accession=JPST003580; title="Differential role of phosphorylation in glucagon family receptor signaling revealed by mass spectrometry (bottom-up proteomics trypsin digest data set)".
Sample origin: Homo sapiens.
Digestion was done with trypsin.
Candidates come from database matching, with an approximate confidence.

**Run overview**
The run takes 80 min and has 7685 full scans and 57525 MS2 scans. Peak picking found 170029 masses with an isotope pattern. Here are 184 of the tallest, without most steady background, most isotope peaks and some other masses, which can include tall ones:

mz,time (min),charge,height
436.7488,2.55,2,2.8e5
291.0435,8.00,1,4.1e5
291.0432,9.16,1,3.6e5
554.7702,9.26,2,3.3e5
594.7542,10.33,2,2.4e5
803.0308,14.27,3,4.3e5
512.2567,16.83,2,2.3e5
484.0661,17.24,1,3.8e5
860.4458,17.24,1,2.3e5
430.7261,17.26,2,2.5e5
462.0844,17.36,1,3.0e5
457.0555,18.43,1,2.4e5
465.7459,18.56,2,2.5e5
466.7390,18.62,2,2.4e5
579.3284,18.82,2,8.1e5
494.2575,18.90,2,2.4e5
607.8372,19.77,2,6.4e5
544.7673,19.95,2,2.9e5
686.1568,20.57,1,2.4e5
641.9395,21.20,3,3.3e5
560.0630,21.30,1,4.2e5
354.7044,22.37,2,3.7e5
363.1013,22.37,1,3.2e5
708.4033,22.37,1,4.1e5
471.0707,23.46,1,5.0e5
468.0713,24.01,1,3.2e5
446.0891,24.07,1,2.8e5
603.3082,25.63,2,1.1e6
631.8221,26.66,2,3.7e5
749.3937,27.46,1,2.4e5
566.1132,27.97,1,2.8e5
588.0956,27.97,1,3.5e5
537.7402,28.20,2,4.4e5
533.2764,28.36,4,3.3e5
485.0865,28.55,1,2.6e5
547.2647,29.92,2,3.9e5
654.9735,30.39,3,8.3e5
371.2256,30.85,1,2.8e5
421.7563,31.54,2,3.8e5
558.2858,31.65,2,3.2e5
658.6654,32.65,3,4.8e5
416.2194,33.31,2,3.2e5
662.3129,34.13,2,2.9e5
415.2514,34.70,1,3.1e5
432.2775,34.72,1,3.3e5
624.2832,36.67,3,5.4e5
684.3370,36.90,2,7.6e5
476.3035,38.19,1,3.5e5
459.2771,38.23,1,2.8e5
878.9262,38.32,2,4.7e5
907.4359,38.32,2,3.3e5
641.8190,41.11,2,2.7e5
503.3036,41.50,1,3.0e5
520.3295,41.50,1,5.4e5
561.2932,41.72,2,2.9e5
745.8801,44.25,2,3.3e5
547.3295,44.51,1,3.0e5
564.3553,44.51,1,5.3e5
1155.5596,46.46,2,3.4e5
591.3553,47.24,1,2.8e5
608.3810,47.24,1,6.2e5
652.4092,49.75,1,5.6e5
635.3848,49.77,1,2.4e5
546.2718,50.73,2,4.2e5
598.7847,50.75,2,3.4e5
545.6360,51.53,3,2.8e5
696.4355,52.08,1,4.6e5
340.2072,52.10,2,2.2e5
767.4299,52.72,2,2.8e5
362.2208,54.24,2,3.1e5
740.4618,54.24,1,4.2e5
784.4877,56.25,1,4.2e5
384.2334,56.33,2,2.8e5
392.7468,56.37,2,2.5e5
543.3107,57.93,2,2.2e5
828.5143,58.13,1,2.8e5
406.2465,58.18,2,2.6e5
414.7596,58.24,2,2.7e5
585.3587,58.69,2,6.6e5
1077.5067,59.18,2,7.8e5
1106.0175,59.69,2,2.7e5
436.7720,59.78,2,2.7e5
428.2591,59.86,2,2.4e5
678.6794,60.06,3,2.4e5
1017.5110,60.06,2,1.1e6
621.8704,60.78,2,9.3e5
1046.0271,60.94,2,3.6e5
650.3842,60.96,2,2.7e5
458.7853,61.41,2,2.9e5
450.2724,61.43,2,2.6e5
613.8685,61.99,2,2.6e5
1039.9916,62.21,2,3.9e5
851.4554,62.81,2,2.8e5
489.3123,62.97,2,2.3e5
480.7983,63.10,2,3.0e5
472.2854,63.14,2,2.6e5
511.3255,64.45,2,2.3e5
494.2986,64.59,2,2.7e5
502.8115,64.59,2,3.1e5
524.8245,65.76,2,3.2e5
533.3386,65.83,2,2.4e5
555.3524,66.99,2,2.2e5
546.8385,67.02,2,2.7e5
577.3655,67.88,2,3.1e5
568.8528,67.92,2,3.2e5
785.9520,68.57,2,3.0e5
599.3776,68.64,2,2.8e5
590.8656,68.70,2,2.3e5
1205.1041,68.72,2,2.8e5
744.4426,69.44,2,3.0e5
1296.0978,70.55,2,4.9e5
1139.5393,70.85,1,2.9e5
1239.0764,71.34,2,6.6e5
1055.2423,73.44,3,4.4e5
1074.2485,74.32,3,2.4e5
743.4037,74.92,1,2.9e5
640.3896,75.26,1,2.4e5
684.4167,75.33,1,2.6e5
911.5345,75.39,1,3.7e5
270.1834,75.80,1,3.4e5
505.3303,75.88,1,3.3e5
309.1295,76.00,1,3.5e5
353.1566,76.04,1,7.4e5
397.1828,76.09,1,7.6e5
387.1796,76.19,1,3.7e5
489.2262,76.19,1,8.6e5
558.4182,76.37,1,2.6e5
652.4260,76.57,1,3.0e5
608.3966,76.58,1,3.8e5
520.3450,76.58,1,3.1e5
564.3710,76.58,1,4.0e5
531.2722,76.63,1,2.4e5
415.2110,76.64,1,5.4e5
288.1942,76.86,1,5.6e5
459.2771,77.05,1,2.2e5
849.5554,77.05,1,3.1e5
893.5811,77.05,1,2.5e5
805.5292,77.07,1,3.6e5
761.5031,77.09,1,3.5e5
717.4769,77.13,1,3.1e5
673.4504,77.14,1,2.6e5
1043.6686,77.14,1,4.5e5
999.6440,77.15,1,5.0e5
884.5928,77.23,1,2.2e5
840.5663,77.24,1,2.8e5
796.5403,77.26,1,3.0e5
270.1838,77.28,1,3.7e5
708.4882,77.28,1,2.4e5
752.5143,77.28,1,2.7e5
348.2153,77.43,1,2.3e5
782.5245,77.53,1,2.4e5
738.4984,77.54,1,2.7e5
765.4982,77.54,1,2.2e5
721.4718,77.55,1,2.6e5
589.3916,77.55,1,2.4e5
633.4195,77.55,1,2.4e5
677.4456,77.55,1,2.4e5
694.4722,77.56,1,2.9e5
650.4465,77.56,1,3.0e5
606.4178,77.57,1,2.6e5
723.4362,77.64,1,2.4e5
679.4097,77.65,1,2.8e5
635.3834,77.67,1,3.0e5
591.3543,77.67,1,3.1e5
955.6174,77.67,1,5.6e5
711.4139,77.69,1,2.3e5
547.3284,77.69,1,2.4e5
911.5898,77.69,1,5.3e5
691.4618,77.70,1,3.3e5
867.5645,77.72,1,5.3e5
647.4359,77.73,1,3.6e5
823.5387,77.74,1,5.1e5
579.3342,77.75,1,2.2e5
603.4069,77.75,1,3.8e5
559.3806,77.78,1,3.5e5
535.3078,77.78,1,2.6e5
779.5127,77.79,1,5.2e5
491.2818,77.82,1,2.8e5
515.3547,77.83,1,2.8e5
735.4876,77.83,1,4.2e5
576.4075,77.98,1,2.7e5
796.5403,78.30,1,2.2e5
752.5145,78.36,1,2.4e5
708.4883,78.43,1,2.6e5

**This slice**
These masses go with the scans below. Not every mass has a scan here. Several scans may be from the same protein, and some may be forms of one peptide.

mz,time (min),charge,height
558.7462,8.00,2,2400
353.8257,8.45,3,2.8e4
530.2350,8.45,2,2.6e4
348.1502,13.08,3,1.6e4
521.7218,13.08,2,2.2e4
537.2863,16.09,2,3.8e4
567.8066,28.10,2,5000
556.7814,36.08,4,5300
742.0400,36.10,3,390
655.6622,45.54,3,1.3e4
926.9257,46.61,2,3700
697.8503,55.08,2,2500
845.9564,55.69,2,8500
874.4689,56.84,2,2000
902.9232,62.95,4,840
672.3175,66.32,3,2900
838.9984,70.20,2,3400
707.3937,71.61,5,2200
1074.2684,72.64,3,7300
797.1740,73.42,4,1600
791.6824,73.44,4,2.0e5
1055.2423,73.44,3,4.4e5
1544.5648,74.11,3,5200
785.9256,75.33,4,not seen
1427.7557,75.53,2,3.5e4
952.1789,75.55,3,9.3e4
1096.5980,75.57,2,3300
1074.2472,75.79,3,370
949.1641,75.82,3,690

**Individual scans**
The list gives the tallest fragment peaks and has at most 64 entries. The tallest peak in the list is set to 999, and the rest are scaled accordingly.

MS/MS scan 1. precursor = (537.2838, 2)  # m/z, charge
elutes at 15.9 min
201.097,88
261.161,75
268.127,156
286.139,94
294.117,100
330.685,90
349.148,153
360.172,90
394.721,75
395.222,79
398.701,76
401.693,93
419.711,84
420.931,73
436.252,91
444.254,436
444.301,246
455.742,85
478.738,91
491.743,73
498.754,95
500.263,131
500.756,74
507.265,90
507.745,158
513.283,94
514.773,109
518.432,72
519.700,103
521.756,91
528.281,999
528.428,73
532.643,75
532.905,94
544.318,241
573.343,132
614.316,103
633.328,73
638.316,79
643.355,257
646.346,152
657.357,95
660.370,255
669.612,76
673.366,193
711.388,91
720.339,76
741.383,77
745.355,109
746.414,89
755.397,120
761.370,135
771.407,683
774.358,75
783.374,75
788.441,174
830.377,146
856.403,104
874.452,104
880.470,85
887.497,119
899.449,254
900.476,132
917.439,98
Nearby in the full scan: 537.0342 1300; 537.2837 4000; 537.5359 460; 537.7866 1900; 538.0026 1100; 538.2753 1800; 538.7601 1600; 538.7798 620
Ranking: {"[Carbamidomethyl]-EVQSELRR": "90%"}
From: Glucagon receptor (GCGR, P47871) (or a close relative)
Identified fragments: 528.281 parent-H2O++, 771.407 y6-NH3, 444.254 y7++, 643.355 y5-NH3, 660.370 y5, 899.449 b7, 444.301 y3, 788.441 y6, 268.127 b2-H2O, 573.343 y4, 887.497 y7, 286.139 b2, 330.685 y5++, 394.721 y6++

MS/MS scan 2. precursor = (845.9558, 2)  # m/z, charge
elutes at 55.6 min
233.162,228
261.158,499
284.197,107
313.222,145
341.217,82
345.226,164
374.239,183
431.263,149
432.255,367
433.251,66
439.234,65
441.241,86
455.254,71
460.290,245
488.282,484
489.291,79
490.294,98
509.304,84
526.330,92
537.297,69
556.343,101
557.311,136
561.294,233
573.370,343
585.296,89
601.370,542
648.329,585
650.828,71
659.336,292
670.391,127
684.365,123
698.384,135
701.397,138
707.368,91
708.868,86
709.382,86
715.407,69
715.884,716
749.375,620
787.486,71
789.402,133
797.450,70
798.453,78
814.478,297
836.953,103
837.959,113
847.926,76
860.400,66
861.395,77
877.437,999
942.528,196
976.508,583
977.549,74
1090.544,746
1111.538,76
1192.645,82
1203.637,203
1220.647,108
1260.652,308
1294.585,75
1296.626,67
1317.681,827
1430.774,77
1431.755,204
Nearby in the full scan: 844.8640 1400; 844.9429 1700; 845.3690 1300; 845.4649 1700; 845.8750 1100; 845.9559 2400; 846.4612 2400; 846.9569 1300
Ranking: {"LFIGGLNVQTSESGLR": "99%"}
From: Heterogeneous nuclear ribonucleoprotein A0 (HNRNPA0, Q13151)
Identified fragments: 877.437 y8, 1317.681 y13, 1090.544 y10, 715.884 y14++, 749.375 y7, 648.329 y6, 976.508 y9, 601.370 b6, 261.158 b2, 488.282 b5, 432.255 y4, 573.370 a6, 1260.652 y12, 814.478 b8, 659.336 y13++, 460.290 a5, 561.294 y5, 233.162 a2, 1203.637 y11, 942.528 b9, 374.239 b3, 345.226 y3, 431.263 b4, 698.384 b7-NH3, 789.402 y15++, 836.953 parent-H2O++, 707.368 y14-NH3++, 341.217 int. IGGL, 1430.774 y14, 650.828 y13-NH3++, 797.450 b8-NH3, 715.407 b7, 860.400 y8-NH3

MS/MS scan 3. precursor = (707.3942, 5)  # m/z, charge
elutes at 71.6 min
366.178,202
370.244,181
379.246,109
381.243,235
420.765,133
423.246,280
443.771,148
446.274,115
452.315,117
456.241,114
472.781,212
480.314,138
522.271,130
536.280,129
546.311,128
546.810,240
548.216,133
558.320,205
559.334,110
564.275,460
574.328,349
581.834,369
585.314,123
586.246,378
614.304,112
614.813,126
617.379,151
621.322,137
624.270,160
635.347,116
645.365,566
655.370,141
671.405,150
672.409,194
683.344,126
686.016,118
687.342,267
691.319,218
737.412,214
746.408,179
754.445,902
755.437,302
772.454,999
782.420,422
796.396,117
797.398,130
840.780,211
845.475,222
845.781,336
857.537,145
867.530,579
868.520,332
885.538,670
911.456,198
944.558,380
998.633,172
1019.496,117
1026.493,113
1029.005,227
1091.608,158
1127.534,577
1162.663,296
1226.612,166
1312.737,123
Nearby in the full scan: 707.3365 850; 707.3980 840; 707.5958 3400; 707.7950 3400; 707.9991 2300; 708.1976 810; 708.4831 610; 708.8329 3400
Ranking: {"[Carbamidomethyl]-LAKSTLTLIPLLGVHEVVFAFVTDEHAQGTLR": "75%"}
From: Glucagon receptor (GCGR, P47871), if the peptide is right
Identified fragments: 772.454 b7, 754.445 b7-H2O, 885.538 b8, 867.530 b8-H2O, 1127.534 y10, 645.365 y6, 564.275 y10++, 782.420 y7, 574.328 y5, 845.781 y23+++, 868.520 b8-NH3, 755.437 b7-NH3, 687.342 y12++, 558.320 b5, 366.178 int. VHE, 911.456 y8, 370.244 b3, 998.633 b9, 1226.612 y11, 617.379 int. PLLGVH, 671.405 b6, 857.537 a8, 480.314 int. PLLGV, 686.016 y18+++, 796.396 y14++, 1019.496 y18-H2O++, 446.274 y4, 456.241 y8++, 1026.493 y9

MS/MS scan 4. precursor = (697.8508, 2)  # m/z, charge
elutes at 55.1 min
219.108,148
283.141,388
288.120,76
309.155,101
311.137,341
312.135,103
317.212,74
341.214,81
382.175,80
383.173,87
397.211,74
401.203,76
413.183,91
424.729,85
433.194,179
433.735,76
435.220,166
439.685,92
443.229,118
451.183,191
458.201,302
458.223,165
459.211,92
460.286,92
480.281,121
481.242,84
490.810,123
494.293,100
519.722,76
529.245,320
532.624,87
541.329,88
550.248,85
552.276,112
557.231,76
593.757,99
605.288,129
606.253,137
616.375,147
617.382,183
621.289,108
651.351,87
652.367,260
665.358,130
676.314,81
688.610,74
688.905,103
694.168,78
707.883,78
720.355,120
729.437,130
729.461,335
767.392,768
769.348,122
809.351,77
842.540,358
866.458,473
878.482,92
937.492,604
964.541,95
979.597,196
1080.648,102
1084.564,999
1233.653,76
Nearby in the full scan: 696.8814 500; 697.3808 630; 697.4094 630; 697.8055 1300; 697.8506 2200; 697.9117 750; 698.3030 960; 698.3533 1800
Ranking: {"YFFAVDTAYVAK": "99%"}
From: Protein YIF1A (YIF1A, O95070)
Identified fragments: 1084.564 y10, 767.392 y7, 937.492 y9, 866.458 y8, 283.141 a2, 311.137 b2, 529.245 b4, 458.201 b3, 652.367 y6, 451.183 int. DTAY, 435.220 int. TAYV, 480.281 y4, 424.729 y8-H2O++, 288.120 int. DTA, 433.735 y8++

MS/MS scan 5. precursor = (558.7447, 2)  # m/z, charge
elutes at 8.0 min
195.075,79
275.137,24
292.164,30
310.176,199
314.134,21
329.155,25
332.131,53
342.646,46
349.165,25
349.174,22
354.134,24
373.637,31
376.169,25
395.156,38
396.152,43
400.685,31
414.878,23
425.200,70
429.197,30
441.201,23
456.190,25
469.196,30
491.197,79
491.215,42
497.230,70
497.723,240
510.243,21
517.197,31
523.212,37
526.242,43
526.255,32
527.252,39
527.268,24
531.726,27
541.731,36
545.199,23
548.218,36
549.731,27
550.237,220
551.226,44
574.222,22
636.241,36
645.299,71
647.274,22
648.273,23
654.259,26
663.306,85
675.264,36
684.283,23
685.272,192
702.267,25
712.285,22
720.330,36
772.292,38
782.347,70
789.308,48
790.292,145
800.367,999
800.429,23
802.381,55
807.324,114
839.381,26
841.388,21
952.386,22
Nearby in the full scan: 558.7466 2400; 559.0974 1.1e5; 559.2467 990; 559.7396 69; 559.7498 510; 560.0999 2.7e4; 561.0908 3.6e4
Ranking: {"[Carbamidomethyl]-QMHHTDYK": "50%", "QMH[Carbamidomethyl]HTDYK": "10%", "QM[Carbamidomethyl]HHTDYK": "10%"}
The peaks do not settle the modification site.
From: Glucagon receptor (GCGR, P47871), if the peptide is right
Identified fragments, assuming the first: 800.367 y6, 550.237 parent-NH3++, 310.176 y2, 790.292 b6-NH3, 807.324 b6, 663.306 y5, 491.197 int. HHTD, 645.299 y5-H2O, 782.347 y6-H2O, 425.200 y3, 789.308 b6-H2O, 395.156 b6-H2O++, 675.264 b5-NH3, 526.255 y4, 400.685 y6++, 292.164 y2-H2O, 574.222 b4-NH3, 952.386 b7-H2O

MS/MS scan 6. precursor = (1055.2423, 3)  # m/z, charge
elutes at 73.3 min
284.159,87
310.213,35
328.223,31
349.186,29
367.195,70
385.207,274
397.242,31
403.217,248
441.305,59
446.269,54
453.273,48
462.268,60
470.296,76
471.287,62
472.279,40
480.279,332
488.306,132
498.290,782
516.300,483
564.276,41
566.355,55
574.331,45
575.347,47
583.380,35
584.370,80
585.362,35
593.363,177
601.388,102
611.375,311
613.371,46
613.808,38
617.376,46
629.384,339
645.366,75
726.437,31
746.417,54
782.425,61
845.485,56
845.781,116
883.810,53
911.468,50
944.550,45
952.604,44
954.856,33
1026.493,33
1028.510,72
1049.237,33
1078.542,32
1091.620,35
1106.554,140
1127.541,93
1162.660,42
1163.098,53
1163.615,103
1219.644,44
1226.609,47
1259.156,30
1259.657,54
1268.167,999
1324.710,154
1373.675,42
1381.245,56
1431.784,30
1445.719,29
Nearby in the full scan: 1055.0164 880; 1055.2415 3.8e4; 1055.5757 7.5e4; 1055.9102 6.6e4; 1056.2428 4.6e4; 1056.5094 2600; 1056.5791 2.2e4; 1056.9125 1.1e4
Ranking: {"STLTLIPLLGVHEVVFAFVTDEHAQGTLR": "99%"}
From: Glucagon receptor (GCGR, P47871)
Identified fragments: 1268.167 y23++, 498.290 b5-H2O, 516.300 b5, 629.384 b6, 611.375 b6-H2O, 385.207 b4-H2O, 403.217 b4, 1324.710 y24++, 1106.554 y20++, 488.306 a5, 601.388 a6, 1127.541 y10, 284.159 b3-H2O, 645.366 y6, 1028.510 y18++, 782.425 y7, 441.305 int. LTLI, 1381.245 y25++, 446.269 y4, 1259.657 y23-NH3++, 1163.098 y21++, 911.468 y8, 1226.609 y11, 617.376 int. PLLGVH, 574.331 y5, 1219.644 y22++, 952.604 b9, 1373.675 y12, 564.276 y10++, 613.808 y11++, 310.213 int. LTL-H2O, 954.856 y26+++, 1049.237 parent-H2O+++, 1026.493 y9, 328.223 int. LTL, 726.437 b7, 1431.784 y26++, 1259.156 y23-H2O++

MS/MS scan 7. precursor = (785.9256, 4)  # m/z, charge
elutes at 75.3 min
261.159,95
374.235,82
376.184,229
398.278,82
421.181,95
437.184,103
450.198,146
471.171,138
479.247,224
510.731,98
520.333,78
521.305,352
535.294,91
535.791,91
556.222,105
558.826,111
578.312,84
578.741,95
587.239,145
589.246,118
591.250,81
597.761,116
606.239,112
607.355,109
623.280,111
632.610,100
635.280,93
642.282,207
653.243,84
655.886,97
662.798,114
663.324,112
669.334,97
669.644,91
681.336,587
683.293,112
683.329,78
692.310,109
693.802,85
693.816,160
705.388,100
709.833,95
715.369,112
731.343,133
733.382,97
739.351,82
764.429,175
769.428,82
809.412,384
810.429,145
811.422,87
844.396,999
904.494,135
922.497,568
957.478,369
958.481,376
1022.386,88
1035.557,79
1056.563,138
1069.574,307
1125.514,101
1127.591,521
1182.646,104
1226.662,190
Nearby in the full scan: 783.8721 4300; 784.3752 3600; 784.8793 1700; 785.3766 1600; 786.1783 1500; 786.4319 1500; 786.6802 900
Ranking: {"SAKLFFDLFLSSFQGLLVAVLYC[Carbamidomethyl]FLNK": "99%"}
From: Glucagon receptor (GCGR, P47871)
Identified fragments: 844.396 y6, 681.336 y5, 922.497 b8, 1127.591 y9, 809.412 b7, 958.481 y7 isotope, 957.478 y7, 521.305 y4, 1069.574 b9, 376.184 int. FDL, 479.247 y7++, 1226.662 y10, 450.198 int. SSFQ, 471.171 int. YC[Carbamidomethyl]F, 1056.563 y8, 904.494 b8-H2O, 1182.646 b10, 437.184 int. LYC[Carbamidomethyl], 261.159 y2, 535.294 b9++, 535.791 b9++ isotope, 374.235 y3

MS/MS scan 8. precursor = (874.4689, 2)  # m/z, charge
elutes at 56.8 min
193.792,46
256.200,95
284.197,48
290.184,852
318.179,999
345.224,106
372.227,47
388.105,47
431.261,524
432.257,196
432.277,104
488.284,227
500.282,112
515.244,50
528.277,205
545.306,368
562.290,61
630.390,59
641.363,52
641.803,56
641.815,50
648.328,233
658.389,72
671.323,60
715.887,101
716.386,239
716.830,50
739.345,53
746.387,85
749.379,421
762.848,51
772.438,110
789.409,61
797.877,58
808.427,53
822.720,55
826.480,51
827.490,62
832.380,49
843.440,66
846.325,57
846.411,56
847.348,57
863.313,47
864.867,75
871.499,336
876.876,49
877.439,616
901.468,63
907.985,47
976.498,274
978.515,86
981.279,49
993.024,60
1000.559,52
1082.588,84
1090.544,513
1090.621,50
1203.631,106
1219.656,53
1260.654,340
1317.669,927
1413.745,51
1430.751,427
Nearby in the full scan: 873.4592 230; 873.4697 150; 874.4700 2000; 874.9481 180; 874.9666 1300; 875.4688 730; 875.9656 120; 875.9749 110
Relative to scan 2, the neutral mass is about 57.03 Da heavier. The peaks in common include that scan's y9, y10, y11, y12, y13, y14, y14++ and y15++. Shifted by that mass: that scan's b2 to 318.179, b3 to 431.261, b4 to 488.284, b5 to 545.306, b6 to 658.389.
Ranking: {"[Carbamidomethyl]-LFIGGLNVQTSESGLR": "80%"}
From: Heterogeneous nuclear ribonucleoprotein A0 (HNRNPA0, Q13151), if the peptide is right
Identified fragments: 318.179 b2, 1317.669 y13, 290.184 a2, 877.439 y8, 431.261 b3, 1090.544 y10, 1430.751 y14, 749.379 y7, 545.306 b5, 1260.654 y12, 871.499 b8, 976.498 y9, 648.328 y6, 488.284 b4, 432.257 y4, 772.438 b7, 345.224 y3, 1203.631 y11, 715.887 y14++, 1082.588 b10-H2O, 658.389 b6, 789.409 y15++, 630.390 a6, 1413.745 y14-NH3

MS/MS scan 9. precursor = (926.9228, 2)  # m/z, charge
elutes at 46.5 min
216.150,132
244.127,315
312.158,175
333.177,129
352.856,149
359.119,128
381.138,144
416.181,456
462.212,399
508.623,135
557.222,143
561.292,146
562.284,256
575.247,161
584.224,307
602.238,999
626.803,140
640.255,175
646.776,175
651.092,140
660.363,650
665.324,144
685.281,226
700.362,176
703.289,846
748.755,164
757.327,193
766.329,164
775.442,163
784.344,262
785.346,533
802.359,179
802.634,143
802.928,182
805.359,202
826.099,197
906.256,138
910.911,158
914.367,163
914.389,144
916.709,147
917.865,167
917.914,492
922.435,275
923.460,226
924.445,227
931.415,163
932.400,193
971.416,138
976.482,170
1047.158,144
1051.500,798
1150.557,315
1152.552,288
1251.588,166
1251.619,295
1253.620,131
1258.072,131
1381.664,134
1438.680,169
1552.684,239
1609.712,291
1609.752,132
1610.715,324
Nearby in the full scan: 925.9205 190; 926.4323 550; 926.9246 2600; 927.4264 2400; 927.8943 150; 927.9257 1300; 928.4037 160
Ranking: {"[Carbamidomethyl]-SVGDGETVEFDVVEGEK": "70%"}
From: Y-box-binding protein 1 (YBX1, P67809) (or a close relative), if the peptide is right
Identified fragments: 602.238 b6, 703.289 b7, 1051.500 y9, 660.363 y6, 917.914 parent-H2O++, 416.181 b4, 462.212 y4, 1610.715 y15 isotope, 244.127 b2, 1150.557 y10, 584.224 b6-H2O, 1251.619 y11, 1609.712 y15, 922.435 y8, 784.344 b8-H2O, 1552.684 y14, 685.281 b7-H2O, 805.359 y15++, 802.359 b8, 931.415 b9, 561.292 y5, 333.177 y3, 359.119 int. GDGE

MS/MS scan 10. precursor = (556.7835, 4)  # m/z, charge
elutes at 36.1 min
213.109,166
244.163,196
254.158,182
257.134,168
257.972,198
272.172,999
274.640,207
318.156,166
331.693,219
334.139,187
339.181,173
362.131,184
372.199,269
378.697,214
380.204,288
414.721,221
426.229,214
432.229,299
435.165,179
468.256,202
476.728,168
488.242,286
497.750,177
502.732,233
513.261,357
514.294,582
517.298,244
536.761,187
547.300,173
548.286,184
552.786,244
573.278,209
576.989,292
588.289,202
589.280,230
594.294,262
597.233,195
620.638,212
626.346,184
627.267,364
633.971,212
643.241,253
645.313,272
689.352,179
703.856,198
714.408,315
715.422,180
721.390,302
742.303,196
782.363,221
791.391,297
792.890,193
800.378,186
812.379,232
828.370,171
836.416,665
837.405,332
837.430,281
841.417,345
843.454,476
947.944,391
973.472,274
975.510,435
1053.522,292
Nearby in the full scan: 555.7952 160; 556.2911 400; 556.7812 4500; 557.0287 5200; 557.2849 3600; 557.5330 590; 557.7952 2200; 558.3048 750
Ranking: {"TGISHGHTVYVVHDGFEGLAK": "90%"}
From: ATP-dependent 6-phosphofructokinase, liver type (PFKL, P17858)
Identified fragments: 836.416 y8, 721.390 y7, 791.391 b8, 1053.522 b10, 973.472 y9, 517.298 y5, 244.163 a3, 689.352 y19+++

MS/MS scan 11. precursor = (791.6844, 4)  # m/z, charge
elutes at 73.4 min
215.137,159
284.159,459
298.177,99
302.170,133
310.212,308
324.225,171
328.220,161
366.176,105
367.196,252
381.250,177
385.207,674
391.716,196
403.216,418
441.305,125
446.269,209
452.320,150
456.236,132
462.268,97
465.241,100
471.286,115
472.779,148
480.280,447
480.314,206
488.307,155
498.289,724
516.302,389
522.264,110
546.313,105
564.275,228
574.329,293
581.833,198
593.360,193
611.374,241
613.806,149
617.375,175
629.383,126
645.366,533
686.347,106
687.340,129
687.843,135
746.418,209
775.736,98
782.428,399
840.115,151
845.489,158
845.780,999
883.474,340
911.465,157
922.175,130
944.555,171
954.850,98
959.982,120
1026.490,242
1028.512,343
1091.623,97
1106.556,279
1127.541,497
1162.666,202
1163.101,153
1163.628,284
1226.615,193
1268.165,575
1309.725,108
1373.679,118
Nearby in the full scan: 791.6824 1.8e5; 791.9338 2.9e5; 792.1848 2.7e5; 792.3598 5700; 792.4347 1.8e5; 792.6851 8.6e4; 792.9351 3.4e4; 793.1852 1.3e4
The same neutral mass as scan 6, in a different charge state and at about the same time. The peaks in common include that scan's y11, y11++, y12, y18++, y20++, y21++, y23++ and y26+++.
Ranking: {"STLTLIPLLGVHEVVFAFVTDEHAQGTLR": "99%"}
From: Glucagon receptor (GCGR, P47871)
Identified fragments: 845.780 y23+++, 498.289 b5-H2O, 385.207 b4-H2O, 1268.165 y23++, 645.366 y6, 1127.541 y10, 284.159 b3-H2O, 403.216 b4, 782.428 y7, 516.302 b5, 1028.512 y18++, 883.474 y24+++, 310.212 int. LTL-H2O, 574.329 y5, 1106.556 y20++, 1026.490 y9, 611.374 b6-H2O, 564.275 y10++, 446.269 y4, 480.314 int. PLLGV, 391.716 y7++, 1226.615 y11, 381.250 int. PLLG, 617.375 int. PLLGVH, 324.225 int. LIP, 328.220 int. LTL, 215.137 int. TL, 911.465 y8, 488.307 a5, 1163.101 y21++, 613.806 y11++, 687.843 y12++ isotope, 302.170 b3, 456.236 y8++, 687.340 y12++, 629.383 b6, 441.305 int. LTLI, 959.982 y17++, 1373.679 y12, 366.176 int. VHE, 465.241 int. VHEV, 775.736 y21+++, 954.850 y26+++

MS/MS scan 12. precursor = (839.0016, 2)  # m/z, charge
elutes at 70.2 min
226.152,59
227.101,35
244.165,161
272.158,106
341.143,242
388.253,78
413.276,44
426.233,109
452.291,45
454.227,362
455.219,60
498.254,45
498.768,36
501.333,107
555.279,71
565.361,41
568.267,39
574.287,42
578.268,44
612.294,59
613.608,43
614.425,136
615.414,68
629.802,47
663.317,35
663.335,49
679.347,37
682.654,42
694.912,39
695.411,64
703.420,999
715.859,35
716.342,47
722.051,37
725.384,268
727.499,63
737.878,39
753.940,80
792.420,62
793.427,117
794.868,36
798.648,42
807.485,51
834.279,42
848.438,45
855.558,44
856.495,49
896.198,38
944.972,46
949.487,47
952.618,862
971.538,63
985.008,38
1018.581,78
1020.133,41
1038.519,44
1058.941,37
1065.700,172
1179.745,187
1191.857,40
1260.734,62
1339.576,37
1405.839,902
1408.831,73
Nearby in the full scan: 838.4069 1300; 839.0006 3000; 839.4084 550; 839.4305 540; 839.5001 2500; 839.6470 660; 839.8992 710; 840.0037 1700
Ranking: {"[Carbamidomethyl]-ITPENLPQILLQLK": "90%"}
From: Matrin-3 (MATR3, P43243)
Identified fragments: 703.420 y12++, 1405.839 y12, 952.618 y8, 454.227 int. PENL, 725.384 b6, 341.143 int. PEN, 1179.745 y10, 1065.700 y9, 244.165 a2, 614.425 y5, 501.333 y4, 272.158 b2, 753.940 y13++, 388.253 y3, 695.411 y12-NH3++ isotope, 727.499 y6, 612.294 b5, 498.254 b4, 855.558 y7, 694.912 y12-NH3++, 227.101 int. PE

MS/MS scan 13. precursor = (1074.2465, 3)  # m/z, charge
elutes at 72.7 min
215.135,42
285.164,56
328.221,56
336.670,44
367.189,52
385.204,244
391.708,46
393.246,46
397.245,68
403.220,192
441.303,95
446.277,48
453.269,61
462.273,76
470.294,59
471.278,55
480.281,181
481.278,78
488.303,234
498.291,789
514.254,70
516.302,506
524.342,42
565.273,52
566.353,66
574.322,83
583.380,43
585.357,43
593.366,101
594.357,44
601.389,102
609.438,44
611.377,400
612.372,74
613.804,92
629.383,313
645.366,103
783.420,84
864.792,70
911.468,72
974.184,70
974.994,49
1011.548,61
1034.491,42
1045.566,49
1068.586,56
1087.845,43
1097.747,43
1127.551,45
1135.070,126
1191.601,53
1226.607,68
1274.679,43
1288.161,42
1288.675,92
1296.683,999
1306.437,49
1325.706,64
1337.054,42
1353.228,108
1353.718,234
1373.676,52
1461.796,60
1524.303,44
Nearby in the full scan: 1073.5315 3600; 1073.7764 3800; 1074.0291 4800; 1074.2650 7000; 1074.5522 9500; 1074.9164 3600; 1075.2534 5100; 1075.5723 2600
Ranking: {"STLTLIPLLGVH[Carbamidomethyl]EVVFAFVTDEHAQGTLR": "30%", "STLTLIPLLGVHE[Carbamidomethyl]VVFAFVTDEHAQGTLR": "5%"}
The peaks do not settle the modification site.
From: Glucagon receptor (GCGR, P47871), if the peptide is right
Identified fragments, assuming the first: 1296.683 y23++, 498.291 b5-H2O, 516.302 b5, 611.377 b6-H2O, 629.383 b6, 385.204 b4-H2O, 488.303 a5, 403.220 b4, 1135.070 y20++, 1353.228 y24++, 645.366 y6, 601.389 a6, 441.303 int. LTLI, 613.804 y11++, 1288.675 b23++, 574.322 y5, 911.468 y8, 1226.607 y11, 1011.548 y27+++, 328.221 int. LTL, 1068.586 parent-NH3+++, 1191.601 y21++, 1373.676 y12, 446.277 y4, 1127.551 y10, 1288.161 y23-NH3++

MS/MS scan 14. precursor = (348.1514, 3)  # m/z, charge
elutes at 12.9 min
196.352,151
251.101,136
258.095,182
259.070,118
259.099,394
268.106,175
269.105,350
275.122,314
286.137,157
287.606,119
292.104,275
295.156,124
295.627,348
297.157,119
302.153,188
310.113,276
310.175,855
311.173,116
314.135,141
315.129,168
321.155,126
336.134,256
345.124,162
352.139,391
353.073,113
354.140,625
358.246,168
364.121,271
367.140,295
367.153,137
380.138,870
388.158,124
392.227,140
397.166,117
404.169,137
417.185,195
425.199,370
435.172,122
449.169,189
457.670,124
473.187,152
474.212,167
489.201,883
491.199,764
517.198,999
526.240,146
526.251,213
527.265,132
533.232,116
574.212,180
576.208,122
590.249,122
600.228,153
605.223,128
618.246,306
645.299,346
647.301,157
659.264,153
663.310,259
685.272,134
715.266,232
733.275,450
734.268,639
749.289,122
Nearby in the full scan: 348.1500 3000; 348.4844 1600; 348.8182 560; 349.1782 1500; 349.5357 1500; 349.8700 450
Ranking: {"[Gln->pyro-Glu]-QMHHTDYK": "95%"}
From: Glucagon receptor (GCGR, P47871)
Identified fragments: 517.198 b4, 489.201 a4, 380.138 b3, 310.175 y2, 491.199 int. HHTD, 354.140 int. HTD, 733.275 b6, 259.099 b4++, 352.139 a3, 425.199 y3, 645.299 y5-H2O, 618.246 b5, 367.140 b6++, 663.310 y5, 715.266 b6-H2O, 526.251 y4, 600.228 b5-H2O, 590.249 a5

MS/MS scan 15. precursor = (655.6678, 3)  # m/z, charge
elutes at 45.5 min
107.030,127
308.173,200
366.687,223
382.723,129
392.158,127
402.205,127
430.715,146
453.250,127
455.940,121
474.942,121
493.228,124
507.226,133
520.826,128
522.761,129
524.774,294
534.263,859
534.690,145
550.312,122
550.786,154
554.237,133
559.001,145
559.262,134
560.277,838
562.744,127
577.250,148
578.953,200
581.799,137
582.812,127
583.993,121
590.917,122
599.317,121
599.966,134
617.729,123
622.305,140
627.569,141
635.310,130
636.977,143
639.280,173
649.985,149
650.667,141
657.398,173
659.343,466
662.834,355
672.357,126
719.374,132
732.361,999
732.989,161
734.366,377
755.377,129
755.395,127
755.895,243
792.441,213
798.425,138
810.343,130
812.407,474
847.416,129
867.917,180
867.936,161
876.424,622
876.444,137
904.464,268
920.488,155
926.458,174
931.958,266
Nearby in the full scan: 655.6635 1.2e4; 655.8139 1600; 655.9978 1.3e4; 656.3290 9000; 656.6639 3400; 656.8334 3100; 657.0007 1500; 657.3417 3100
Ranking: {"[Carbamidomethyl]-TNVLGHLQQGGAPTPFDR": "15%", "TNVLGH[Carbamidomethyl]LQQGGAPTPFDR": "15%"}
The peaks do not settle the modification site.
From: ATP-dependent 6-phosphofructokinase, liver type (PFKL, P17858), if the peptide is right
Identified fragments, assuming the first: 732.361 y6, 534.263 y4, 524.774 b9++, 755.895 b15-H2O++, 366.687 y6++, 792.441 b7, 920.488 b8, 649.985 parent-NH3+++, 430.715 y8++, 581.799 b11++, 635.310 y5, 402.205 y7++

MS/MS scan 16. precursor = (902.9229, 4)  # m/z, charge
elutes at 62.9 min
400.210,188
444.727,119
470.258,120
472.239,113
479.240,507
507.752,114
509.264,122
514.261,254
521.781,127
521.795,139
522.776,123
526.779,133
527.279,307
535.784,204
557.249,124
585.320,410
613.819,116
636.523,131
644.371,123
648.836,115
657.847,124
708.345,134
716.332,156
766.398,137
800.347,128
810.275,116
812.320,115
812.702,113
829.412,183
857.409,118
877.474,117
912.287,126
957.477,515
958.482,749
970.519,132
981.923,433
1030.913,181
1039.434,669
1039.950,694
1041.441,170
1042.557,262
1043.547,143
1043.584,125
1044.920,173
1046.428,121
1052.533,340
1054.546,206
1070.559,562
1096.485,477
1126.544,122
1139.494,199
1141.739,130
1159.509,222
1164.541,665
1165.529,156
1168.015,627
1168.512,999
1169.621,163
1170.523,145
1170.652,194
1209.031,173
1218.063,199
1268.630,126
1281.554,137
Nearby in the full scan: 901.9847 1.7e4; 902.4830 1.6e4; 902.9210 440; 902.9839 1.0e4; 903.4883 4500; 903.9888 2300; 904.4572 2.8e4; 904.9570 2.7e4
Ranking: no peptide assigned

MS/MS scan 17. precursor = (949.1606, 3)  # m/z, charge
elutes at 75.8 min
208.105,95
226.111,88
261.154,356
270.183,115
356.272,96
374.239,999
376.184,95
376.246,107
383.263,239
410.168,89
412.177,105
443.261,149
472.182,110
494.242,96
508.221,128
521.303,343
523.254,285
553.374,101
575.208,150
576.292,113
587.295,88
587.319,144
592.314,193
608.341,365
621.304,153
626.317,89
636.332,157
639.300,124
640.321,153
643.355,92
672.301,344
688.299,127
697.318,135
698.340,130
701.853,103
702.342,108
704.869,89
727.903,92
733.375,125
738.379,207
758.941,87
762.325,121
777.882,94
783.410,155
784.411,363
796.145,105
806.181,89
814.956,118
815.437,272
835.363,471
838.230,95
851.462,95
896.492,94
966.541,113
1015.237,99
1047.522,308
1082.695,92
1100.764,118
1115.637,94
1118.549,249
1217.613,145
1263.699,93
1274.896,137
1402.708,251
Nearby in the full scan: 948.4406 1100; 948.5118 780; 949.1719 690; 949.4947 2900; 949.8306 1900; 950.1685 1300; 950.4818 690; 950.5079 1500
Against scan 7, this peptide measures about 295.21 Da lighter. The peaks in common include that scan's y2, y3 and y4.
Ranking: {"LFFDLFLSSFQGLLVAVLYC[Trioxidation]FLNK": "90%"}
From: Glucagon receptor (GCGR, P47871)
Identified fragments: 374.239 y3, 835.363 y6, 608.341 a5, 261.154 y2, 672.301 y5, 521.303 y4, 1047.522 y8, 523.254 b4, 1402.708 b12, 1118.549 y9, 383.263 int. GLLV, 636.332 b5, 783.410 b6, 1217.613 b10, 270.183 int. VAV, 376.184 int. FDL, 896.492 b7, 410.168 int. FFD

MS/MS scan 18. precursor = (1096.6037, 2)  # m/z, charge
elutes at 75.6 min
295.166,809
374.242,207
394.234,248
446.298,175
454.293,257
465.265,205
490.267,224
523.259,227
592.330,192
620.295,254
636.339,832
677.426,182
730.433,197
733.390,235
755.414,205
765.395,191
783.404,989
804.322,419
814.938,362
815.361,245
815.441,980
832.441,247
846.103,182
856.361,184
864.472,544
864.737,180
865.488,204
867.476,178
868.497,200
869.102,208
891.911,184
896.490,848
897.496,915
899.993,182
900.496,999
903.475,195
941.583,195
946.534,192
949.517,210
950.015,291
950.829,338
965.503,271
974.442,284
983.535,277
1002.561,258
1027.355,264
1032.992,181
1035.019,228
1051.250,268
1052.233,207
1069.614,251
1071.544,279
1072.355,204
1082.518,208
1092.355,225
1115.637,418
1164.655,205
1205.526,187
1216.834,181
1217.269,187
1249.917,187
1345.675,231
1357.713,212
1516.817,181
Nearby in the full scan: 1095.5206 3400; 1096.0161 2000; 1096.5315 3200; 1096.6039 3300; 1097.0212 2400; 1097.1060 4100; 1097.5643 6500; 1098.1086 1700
Against scan 17, the neutral mass is about 653.27 Da lighter. Shared peaks include that scan's b4, b5, b6 and b7.
Ranking: {"LFFDLFLSSFQGLLVAVLY": "99%"}
From: Glucagon receptor (GCGR, P47871)
Identified fragments: 783.404 b6, 897.496 b7 isotope, 896.490 b7, 636.339 b5, 295.166 y2, 983.535 b8, 965.503 b8-H2O, 394.234 y3, 1345.675 b11, 523.259 b4, 374.242 int. LFL, 465.265 y4, 755.414 a6, 868.497 a7, 765.395 b6-H2O, 677.426 y6

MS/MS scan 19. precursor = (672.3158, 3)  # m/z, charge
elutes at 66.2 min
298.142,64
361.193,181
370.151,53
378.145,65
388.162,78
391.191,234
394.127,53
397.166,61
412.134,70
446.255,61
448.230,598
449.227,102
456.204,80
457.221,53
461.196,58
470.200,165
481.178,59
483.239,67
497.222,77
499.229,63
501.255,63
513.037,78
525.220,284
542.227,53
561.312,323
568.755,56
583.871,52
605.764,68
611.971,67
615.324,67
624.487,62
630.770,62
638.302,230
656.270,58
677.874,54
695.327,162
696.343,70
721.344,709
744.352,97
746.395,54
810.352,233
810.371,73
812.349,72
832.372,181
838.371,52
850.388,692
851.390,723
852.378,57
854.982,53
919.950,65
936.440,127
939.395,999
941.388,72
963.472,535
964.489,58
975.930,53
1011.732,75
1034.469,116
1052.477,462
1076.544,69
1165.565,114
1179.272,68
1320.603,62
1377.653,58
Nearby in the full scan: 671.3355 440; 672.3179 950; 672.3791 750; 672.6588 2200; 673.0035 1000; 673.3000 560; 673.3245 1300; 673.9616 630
Ranking: {"HC[Carbamidomethyl]NLLGDELLEC[Carbamidomethyl]LSWR": "99%"}
From: RAB7A-interacting MON1-CCZ1 complex subunit 1 (RIMOC1, A6NDU8)
Identified fragments: 939.395 b8, 851.390 y6 isotope, 721.344 y5, 850.388 y6, 448.230 y3, 963.472 y7, 1052.477 b9, 561.312 y4, 525.220 b4, 810.352 b7, 638.302 b5, 361.193 y2, 832.372 y6-H2O, 470.200 b8++, 695.327 b6, 1034.469 b9-H2O, 1165.565 b10, 388.162 int. C[Carbamidomethyl]NL, 412.134 b3, 1076.544 y8, 1320.603 y10, 397.166 b7-NH3++, 461.196 b8-H2O++, 1377.653 y11, 394.127 b3-H2O

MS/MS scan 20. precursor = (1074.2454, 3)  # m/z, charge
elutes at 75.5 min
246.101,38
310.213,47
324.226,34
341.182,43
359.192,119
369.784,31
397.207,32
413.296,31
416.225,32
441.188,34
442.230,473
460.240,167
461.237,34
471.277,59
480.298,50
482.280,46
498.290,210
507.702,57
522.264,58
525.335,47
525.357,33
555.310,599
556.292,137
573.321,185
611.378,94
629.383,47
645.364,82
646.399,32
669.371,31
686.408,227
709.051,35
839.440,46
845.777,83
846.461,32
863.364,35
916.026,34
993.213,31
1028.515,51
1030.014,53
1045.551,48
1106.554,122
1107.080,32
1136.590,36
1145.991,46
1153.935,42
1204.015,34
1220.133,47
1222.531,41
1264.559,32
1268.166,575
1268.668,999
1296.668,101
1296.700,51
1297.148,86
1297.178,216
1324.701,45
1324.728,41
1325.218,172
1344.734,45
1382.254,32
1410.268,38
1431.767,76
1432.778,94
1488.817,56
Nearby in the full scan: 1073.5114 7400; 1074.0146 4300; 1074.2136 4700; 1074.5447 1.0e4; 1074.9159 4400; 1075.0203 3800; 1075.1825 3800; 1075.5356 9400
Ranking: {"[Carbamidomethyl]-STLTLIPLLGVHEVVFAFVTDEHAQGTLR": "35%"}
From: Glucagon receptor (GCGR, P47871), if the peptide is right
Identified fragments: 1268.668 y23++ isotope, 555.310 b5-H2O, 1268.166 y23++, 442.230 b4-H2O, 686.408 b6, 573.321 b5, 460.240 b4, 1106.554 y20++, 359.192 b3, 645.364 y6, 1431.767 y26++, 1028.515 y18++, 1324.701 y24++, 341.182 b3-H2O, 324.226 int. LIP

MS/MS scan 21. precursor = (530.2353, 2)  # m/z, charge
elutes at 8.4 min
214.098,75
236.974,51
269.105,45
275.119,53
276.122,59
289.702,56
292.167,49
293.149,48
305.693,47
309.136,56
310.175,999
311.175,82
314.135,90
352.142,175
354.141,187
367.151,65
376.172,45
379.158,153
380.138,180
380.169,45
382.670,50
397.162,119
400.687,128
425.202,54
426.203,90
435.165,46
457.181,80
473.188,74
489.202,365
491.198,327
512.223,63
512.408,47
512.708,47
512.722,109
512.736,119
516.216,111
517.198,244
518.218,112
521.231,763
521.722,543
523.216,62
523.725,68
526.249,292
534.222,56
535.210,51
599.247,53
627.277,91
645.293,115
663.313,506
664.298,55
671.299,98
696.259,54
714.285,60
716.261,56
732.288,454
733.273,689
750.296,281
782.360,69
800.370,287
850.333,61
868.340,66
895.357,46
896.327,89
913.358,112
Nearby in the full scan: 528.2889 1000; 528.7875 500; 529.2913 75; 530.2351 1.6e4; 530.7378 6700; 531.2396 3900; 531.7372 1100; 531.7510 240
Compared with scan 14, the neutral mass is about 17.02 Da heavier. Recurring here: that scan's y2, y3, y4 and y5. Moved by the same mass: that scan's b3 to 397.162, b4 to 534.222, b6 to 750.296.
Ranking: {"QMHHTDYK": "99%"}
From: Glucagon receptor (GCGR, P47871)
Identified fragments: 310.175 y2, 521.231 parent-H2O++, 733.273 b6-NH3, 521.722 parent-NH3++, 663.313 y5, 732.288 b6-H2O, 491.198 int. HHTD, 526.249 y4, 800.370 y6, 750.296 b6, 517.198 b4-NH3, 354.141 int. HTD, 380.138 b3-NH3, 400.687 y6++, 397.162 b3, 645.293 y5-H2O, 913.358 b7, 516.216 b4-H2O, 896.327 b7-NH3, 457.181 b7++, 782.360 y6-H2O, 309.136 b5-H2O++, 534.222 b4, 425.202 y3, 292.167 y2-H2O, 293.149 y2-NH3, 269.105 int. MH, 376.172 int. HHT

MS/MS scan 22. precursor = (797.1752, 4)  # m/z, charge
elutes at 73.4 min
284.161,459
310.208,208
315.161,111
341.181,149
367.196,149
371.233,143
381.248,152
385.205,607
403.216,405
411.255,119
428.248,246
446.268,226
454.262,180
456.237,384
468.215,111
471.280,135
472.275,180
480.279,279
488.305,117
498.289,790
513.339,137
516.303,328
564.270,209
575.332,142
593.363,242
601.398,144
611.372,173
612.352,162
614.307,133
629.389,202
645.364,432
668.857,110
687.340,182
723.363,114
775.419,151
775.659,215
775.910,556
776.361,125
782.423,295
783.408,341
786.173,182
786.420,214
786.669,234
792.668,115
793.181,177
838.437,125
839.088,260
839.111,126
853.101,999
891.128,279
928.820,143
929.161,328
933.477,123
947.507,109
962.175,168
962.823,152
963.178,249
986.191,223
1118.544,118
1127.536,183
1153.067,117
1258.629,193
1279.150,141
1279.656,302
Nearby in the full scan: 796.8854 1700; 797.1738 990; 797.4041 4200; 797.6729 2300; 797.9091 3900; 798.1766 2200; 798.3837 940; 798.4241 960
Ranking: {"STLTLIPLLGVHEVVFAFVTDEHAQGTLR plus a sodium ion in place of a proton (+21.982 Da), site not determined": "40%"}
From: Glucagon receptor (GCGR, P47871), if the peptide is right
Identified fragments: 853.101 y23+++, 498.289 b5-H2O, 385.205 b4-H2O, 284.161 b3-H2O, 645.364 y6, 403.216 b4, 456.237 y8++, 516.303 b5, 1279.656 y23++ isotope, 782.423 y7, 446.268 y4, 564.270 y10++, 629.389 b6, 1127.536 y10, 687.340 y12++, 611.372 b6-H2O, 962.175 y26+++, 381.248 int. PLLG, 775.419 y28++++, 371.233 y3-H2O, 1279.150 y23++, 488.305 a5, 792.668 parent-H2O++++

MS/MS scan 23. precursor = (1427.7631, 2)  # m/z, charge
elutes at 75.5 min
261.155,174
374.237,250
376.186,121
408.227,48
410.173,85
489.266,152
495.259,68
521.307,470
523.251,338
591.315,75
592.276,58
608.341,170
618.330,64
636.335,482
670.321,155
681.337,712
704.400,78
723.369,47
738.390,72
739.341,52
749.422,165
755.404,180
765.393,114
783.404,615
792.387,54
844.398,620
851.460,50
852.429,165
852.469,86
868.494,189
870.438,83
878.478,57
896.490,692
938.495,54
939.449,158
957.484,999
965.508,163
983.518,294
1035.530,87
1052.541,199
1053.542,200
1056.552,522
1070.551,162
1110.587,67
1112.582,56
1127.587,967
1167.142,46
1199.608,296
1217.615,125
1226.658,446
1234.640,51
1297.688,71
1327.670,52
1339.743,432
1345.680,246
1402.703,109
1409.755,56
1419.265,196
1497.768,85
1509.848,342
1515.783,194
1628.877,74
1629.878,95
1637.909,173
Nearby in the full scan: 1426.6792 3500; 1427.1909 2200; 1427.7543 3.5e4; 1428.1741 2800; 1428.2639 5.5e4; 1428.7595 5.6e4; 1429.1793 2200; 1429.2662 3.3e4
Against scan 17, the neutral mass is about 9.05 Da heavier. Shared peaks include that scan's b4, b5, b6, b7, b10, b12, y3 and y4. Shifted by that mass: that scan's y5 to 681.337, y6 to 844.398, y8 to 1056.552, y9 to 1127.587.
Ranking: {"LFFDLFLSSFQGLLVAVLYC[Carbamidomethyl]FLNK": "99%"}
From: Glucagon receptor (GCGR, P47871)
Identified fragments: 957.484 y7, 1127.587 y9, 681.337 y5, 896.490 b7, 844.398 y6, 783.404 b6, 1056.552 y8, 636.335 b5, 521.307 y4, 1226.658 y10, 1339.743 y11, 1509.848 y13, 523.251 b4, 1199.608 b10-H2O, 983.518 b8, 374.237 y3, 1345.680 b11, 1053.542 b9-H2O isotope, 1052.541 b9-H2O, 1419.265 parent-NH3++, 1515.783 b13, 868.494 a7, 261.155 b2, 1637.909 y14, 608.341 a5, 965.508 b8-H2O, 1070.551 b9, 489.266 int. DLFL, 1217.615 b10, 376.186 int. FDL, 765.393 b6-H2O, 1402.703 b12, 1629.878 b14 isotope, 410.173 int. FFD, 1497.768 b13-H2O, 1628.877 b14, 1297.688 y22++, 495.259 a4, 618.330 b5-H2O, 878.478 b7-H2O, 1327.670 b11-H2O, 408.227 b3

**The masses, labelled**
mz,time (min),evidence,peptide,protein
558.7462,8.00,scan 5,[Carbamidomethyl]-QMHHTDYK (uncertain),"GCGR, if the peptide is right"
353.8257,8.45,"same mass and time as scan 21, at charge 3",QMHHTDYK,GCGR
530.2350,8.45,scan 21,QMHHTDYK,GCGR
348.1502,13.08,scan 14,[Gln->pyro-Glu]-QMHHTDYK,GCGR
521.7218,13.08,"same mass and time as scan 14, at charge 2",[Gln->pyro-Glu]-QMHHTDYK,GCGR
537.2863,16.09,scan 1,[Carbamidomethyl]-EVQSELRR,GCGR (or a close relative)
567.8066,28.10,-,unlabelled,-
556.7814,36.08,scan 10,TGISHGHTVYVVHDGFEGLAK,PFKL
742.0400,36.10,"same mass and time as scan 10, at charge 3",TGISHGHTVYVVHDGFEGLAK,PFKL
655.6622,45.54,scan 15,[Carbamidomethyl]-TNVLGHLQQGGAPTPFDR (only a guess),"PFKL, if the peptide is right"
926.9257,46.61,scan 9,[Carbamidomethyl]-SVGDGETVEFDVVEGEK (uncertain),"YBX1 (or a close relative), if the peptide is right"
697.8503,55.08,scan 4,YFFAVDTAYVAK,YIF1A
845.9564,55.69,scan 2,LFIGGLNVQTSESGLR,HNRNPA0
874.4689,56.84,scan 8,[Carbamidomethyl]-LFIGGLNVQTSESGLR (uncertain),"HNRNPA0, if the peptide is right"
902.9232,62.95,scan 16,unlabelled,-
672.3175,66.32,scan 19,HC[Carbamidomethyl]NLLGDELLEC[Carbamidomethyl]LSWR,RIMOC1
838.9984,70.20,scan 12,[Carbamidomethyl]-ITPENLPQILLQLK,MATR3
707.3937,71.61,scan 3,[Carbamidomethyl]-LAKSTLTLIPLLGVHEVVFAFVTDEHAQGTLR (uncertain),"GCGR, if the peptide is right"
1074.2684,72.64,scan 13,STLTLIPLLGVH[Carbamidomethyl]EVVFAFVTDEHAQGTLR (only a guess),"GCGR, if the peptide is right"
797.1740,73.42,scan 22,"STLTLIPLLGVHEVVFAFVTDEHAQGTLR plus a sodium ion in place of a proton (+21.982 Da), site not determined (only a guess)","GCGR, if the peptide is right"
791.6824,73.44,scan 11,STLTLIPLLGVHEVVFAFVTDEHAQGTLR,GCGR
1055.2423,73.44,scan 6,STLTLIPLLGVHEVVFAFVTDEHAQGTLR,GCGR
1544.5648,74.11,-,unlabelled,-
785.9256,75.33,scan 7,SAKLFFDLFLSSFQGLLVAVLYC[Carbamidomethyl]FLNK,GCGR
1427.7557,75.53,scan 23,LFFDLFLSSFQGLLVAVLYC[Carbamidomethyl]FLNK,GCGR
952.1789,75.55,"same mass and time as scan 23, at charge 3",LFFDLFLSSFQGLLVAVLYC[Carbamidomethyl]FLNK,GCGR
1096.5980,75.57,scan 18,LFFDLFLSSFQGLLVAVLY,GCGR
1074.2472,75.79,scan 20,[Carbamidomethyl]-STLTLIPLLGVHEVVFAFVTDEHAQGTLR (only a guess),"GCGR, if the peptide is right"
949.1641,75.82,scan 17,LFFDLFLSSFQGLLVAVLYC[Trioxidation]FLNK,GCGR

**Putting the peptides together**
- Scans 1, 6, 7, 11, 14, 17, 18, 21 and 23: 6 peptides of Glucagon receptor (GCGR, P47871). These scans cover residues 337-344 and 350-413 of its 477 residues. 1 of the peptides could also come from a close relative. Scans 3, 5, 13, 20 and 22 may belong here too.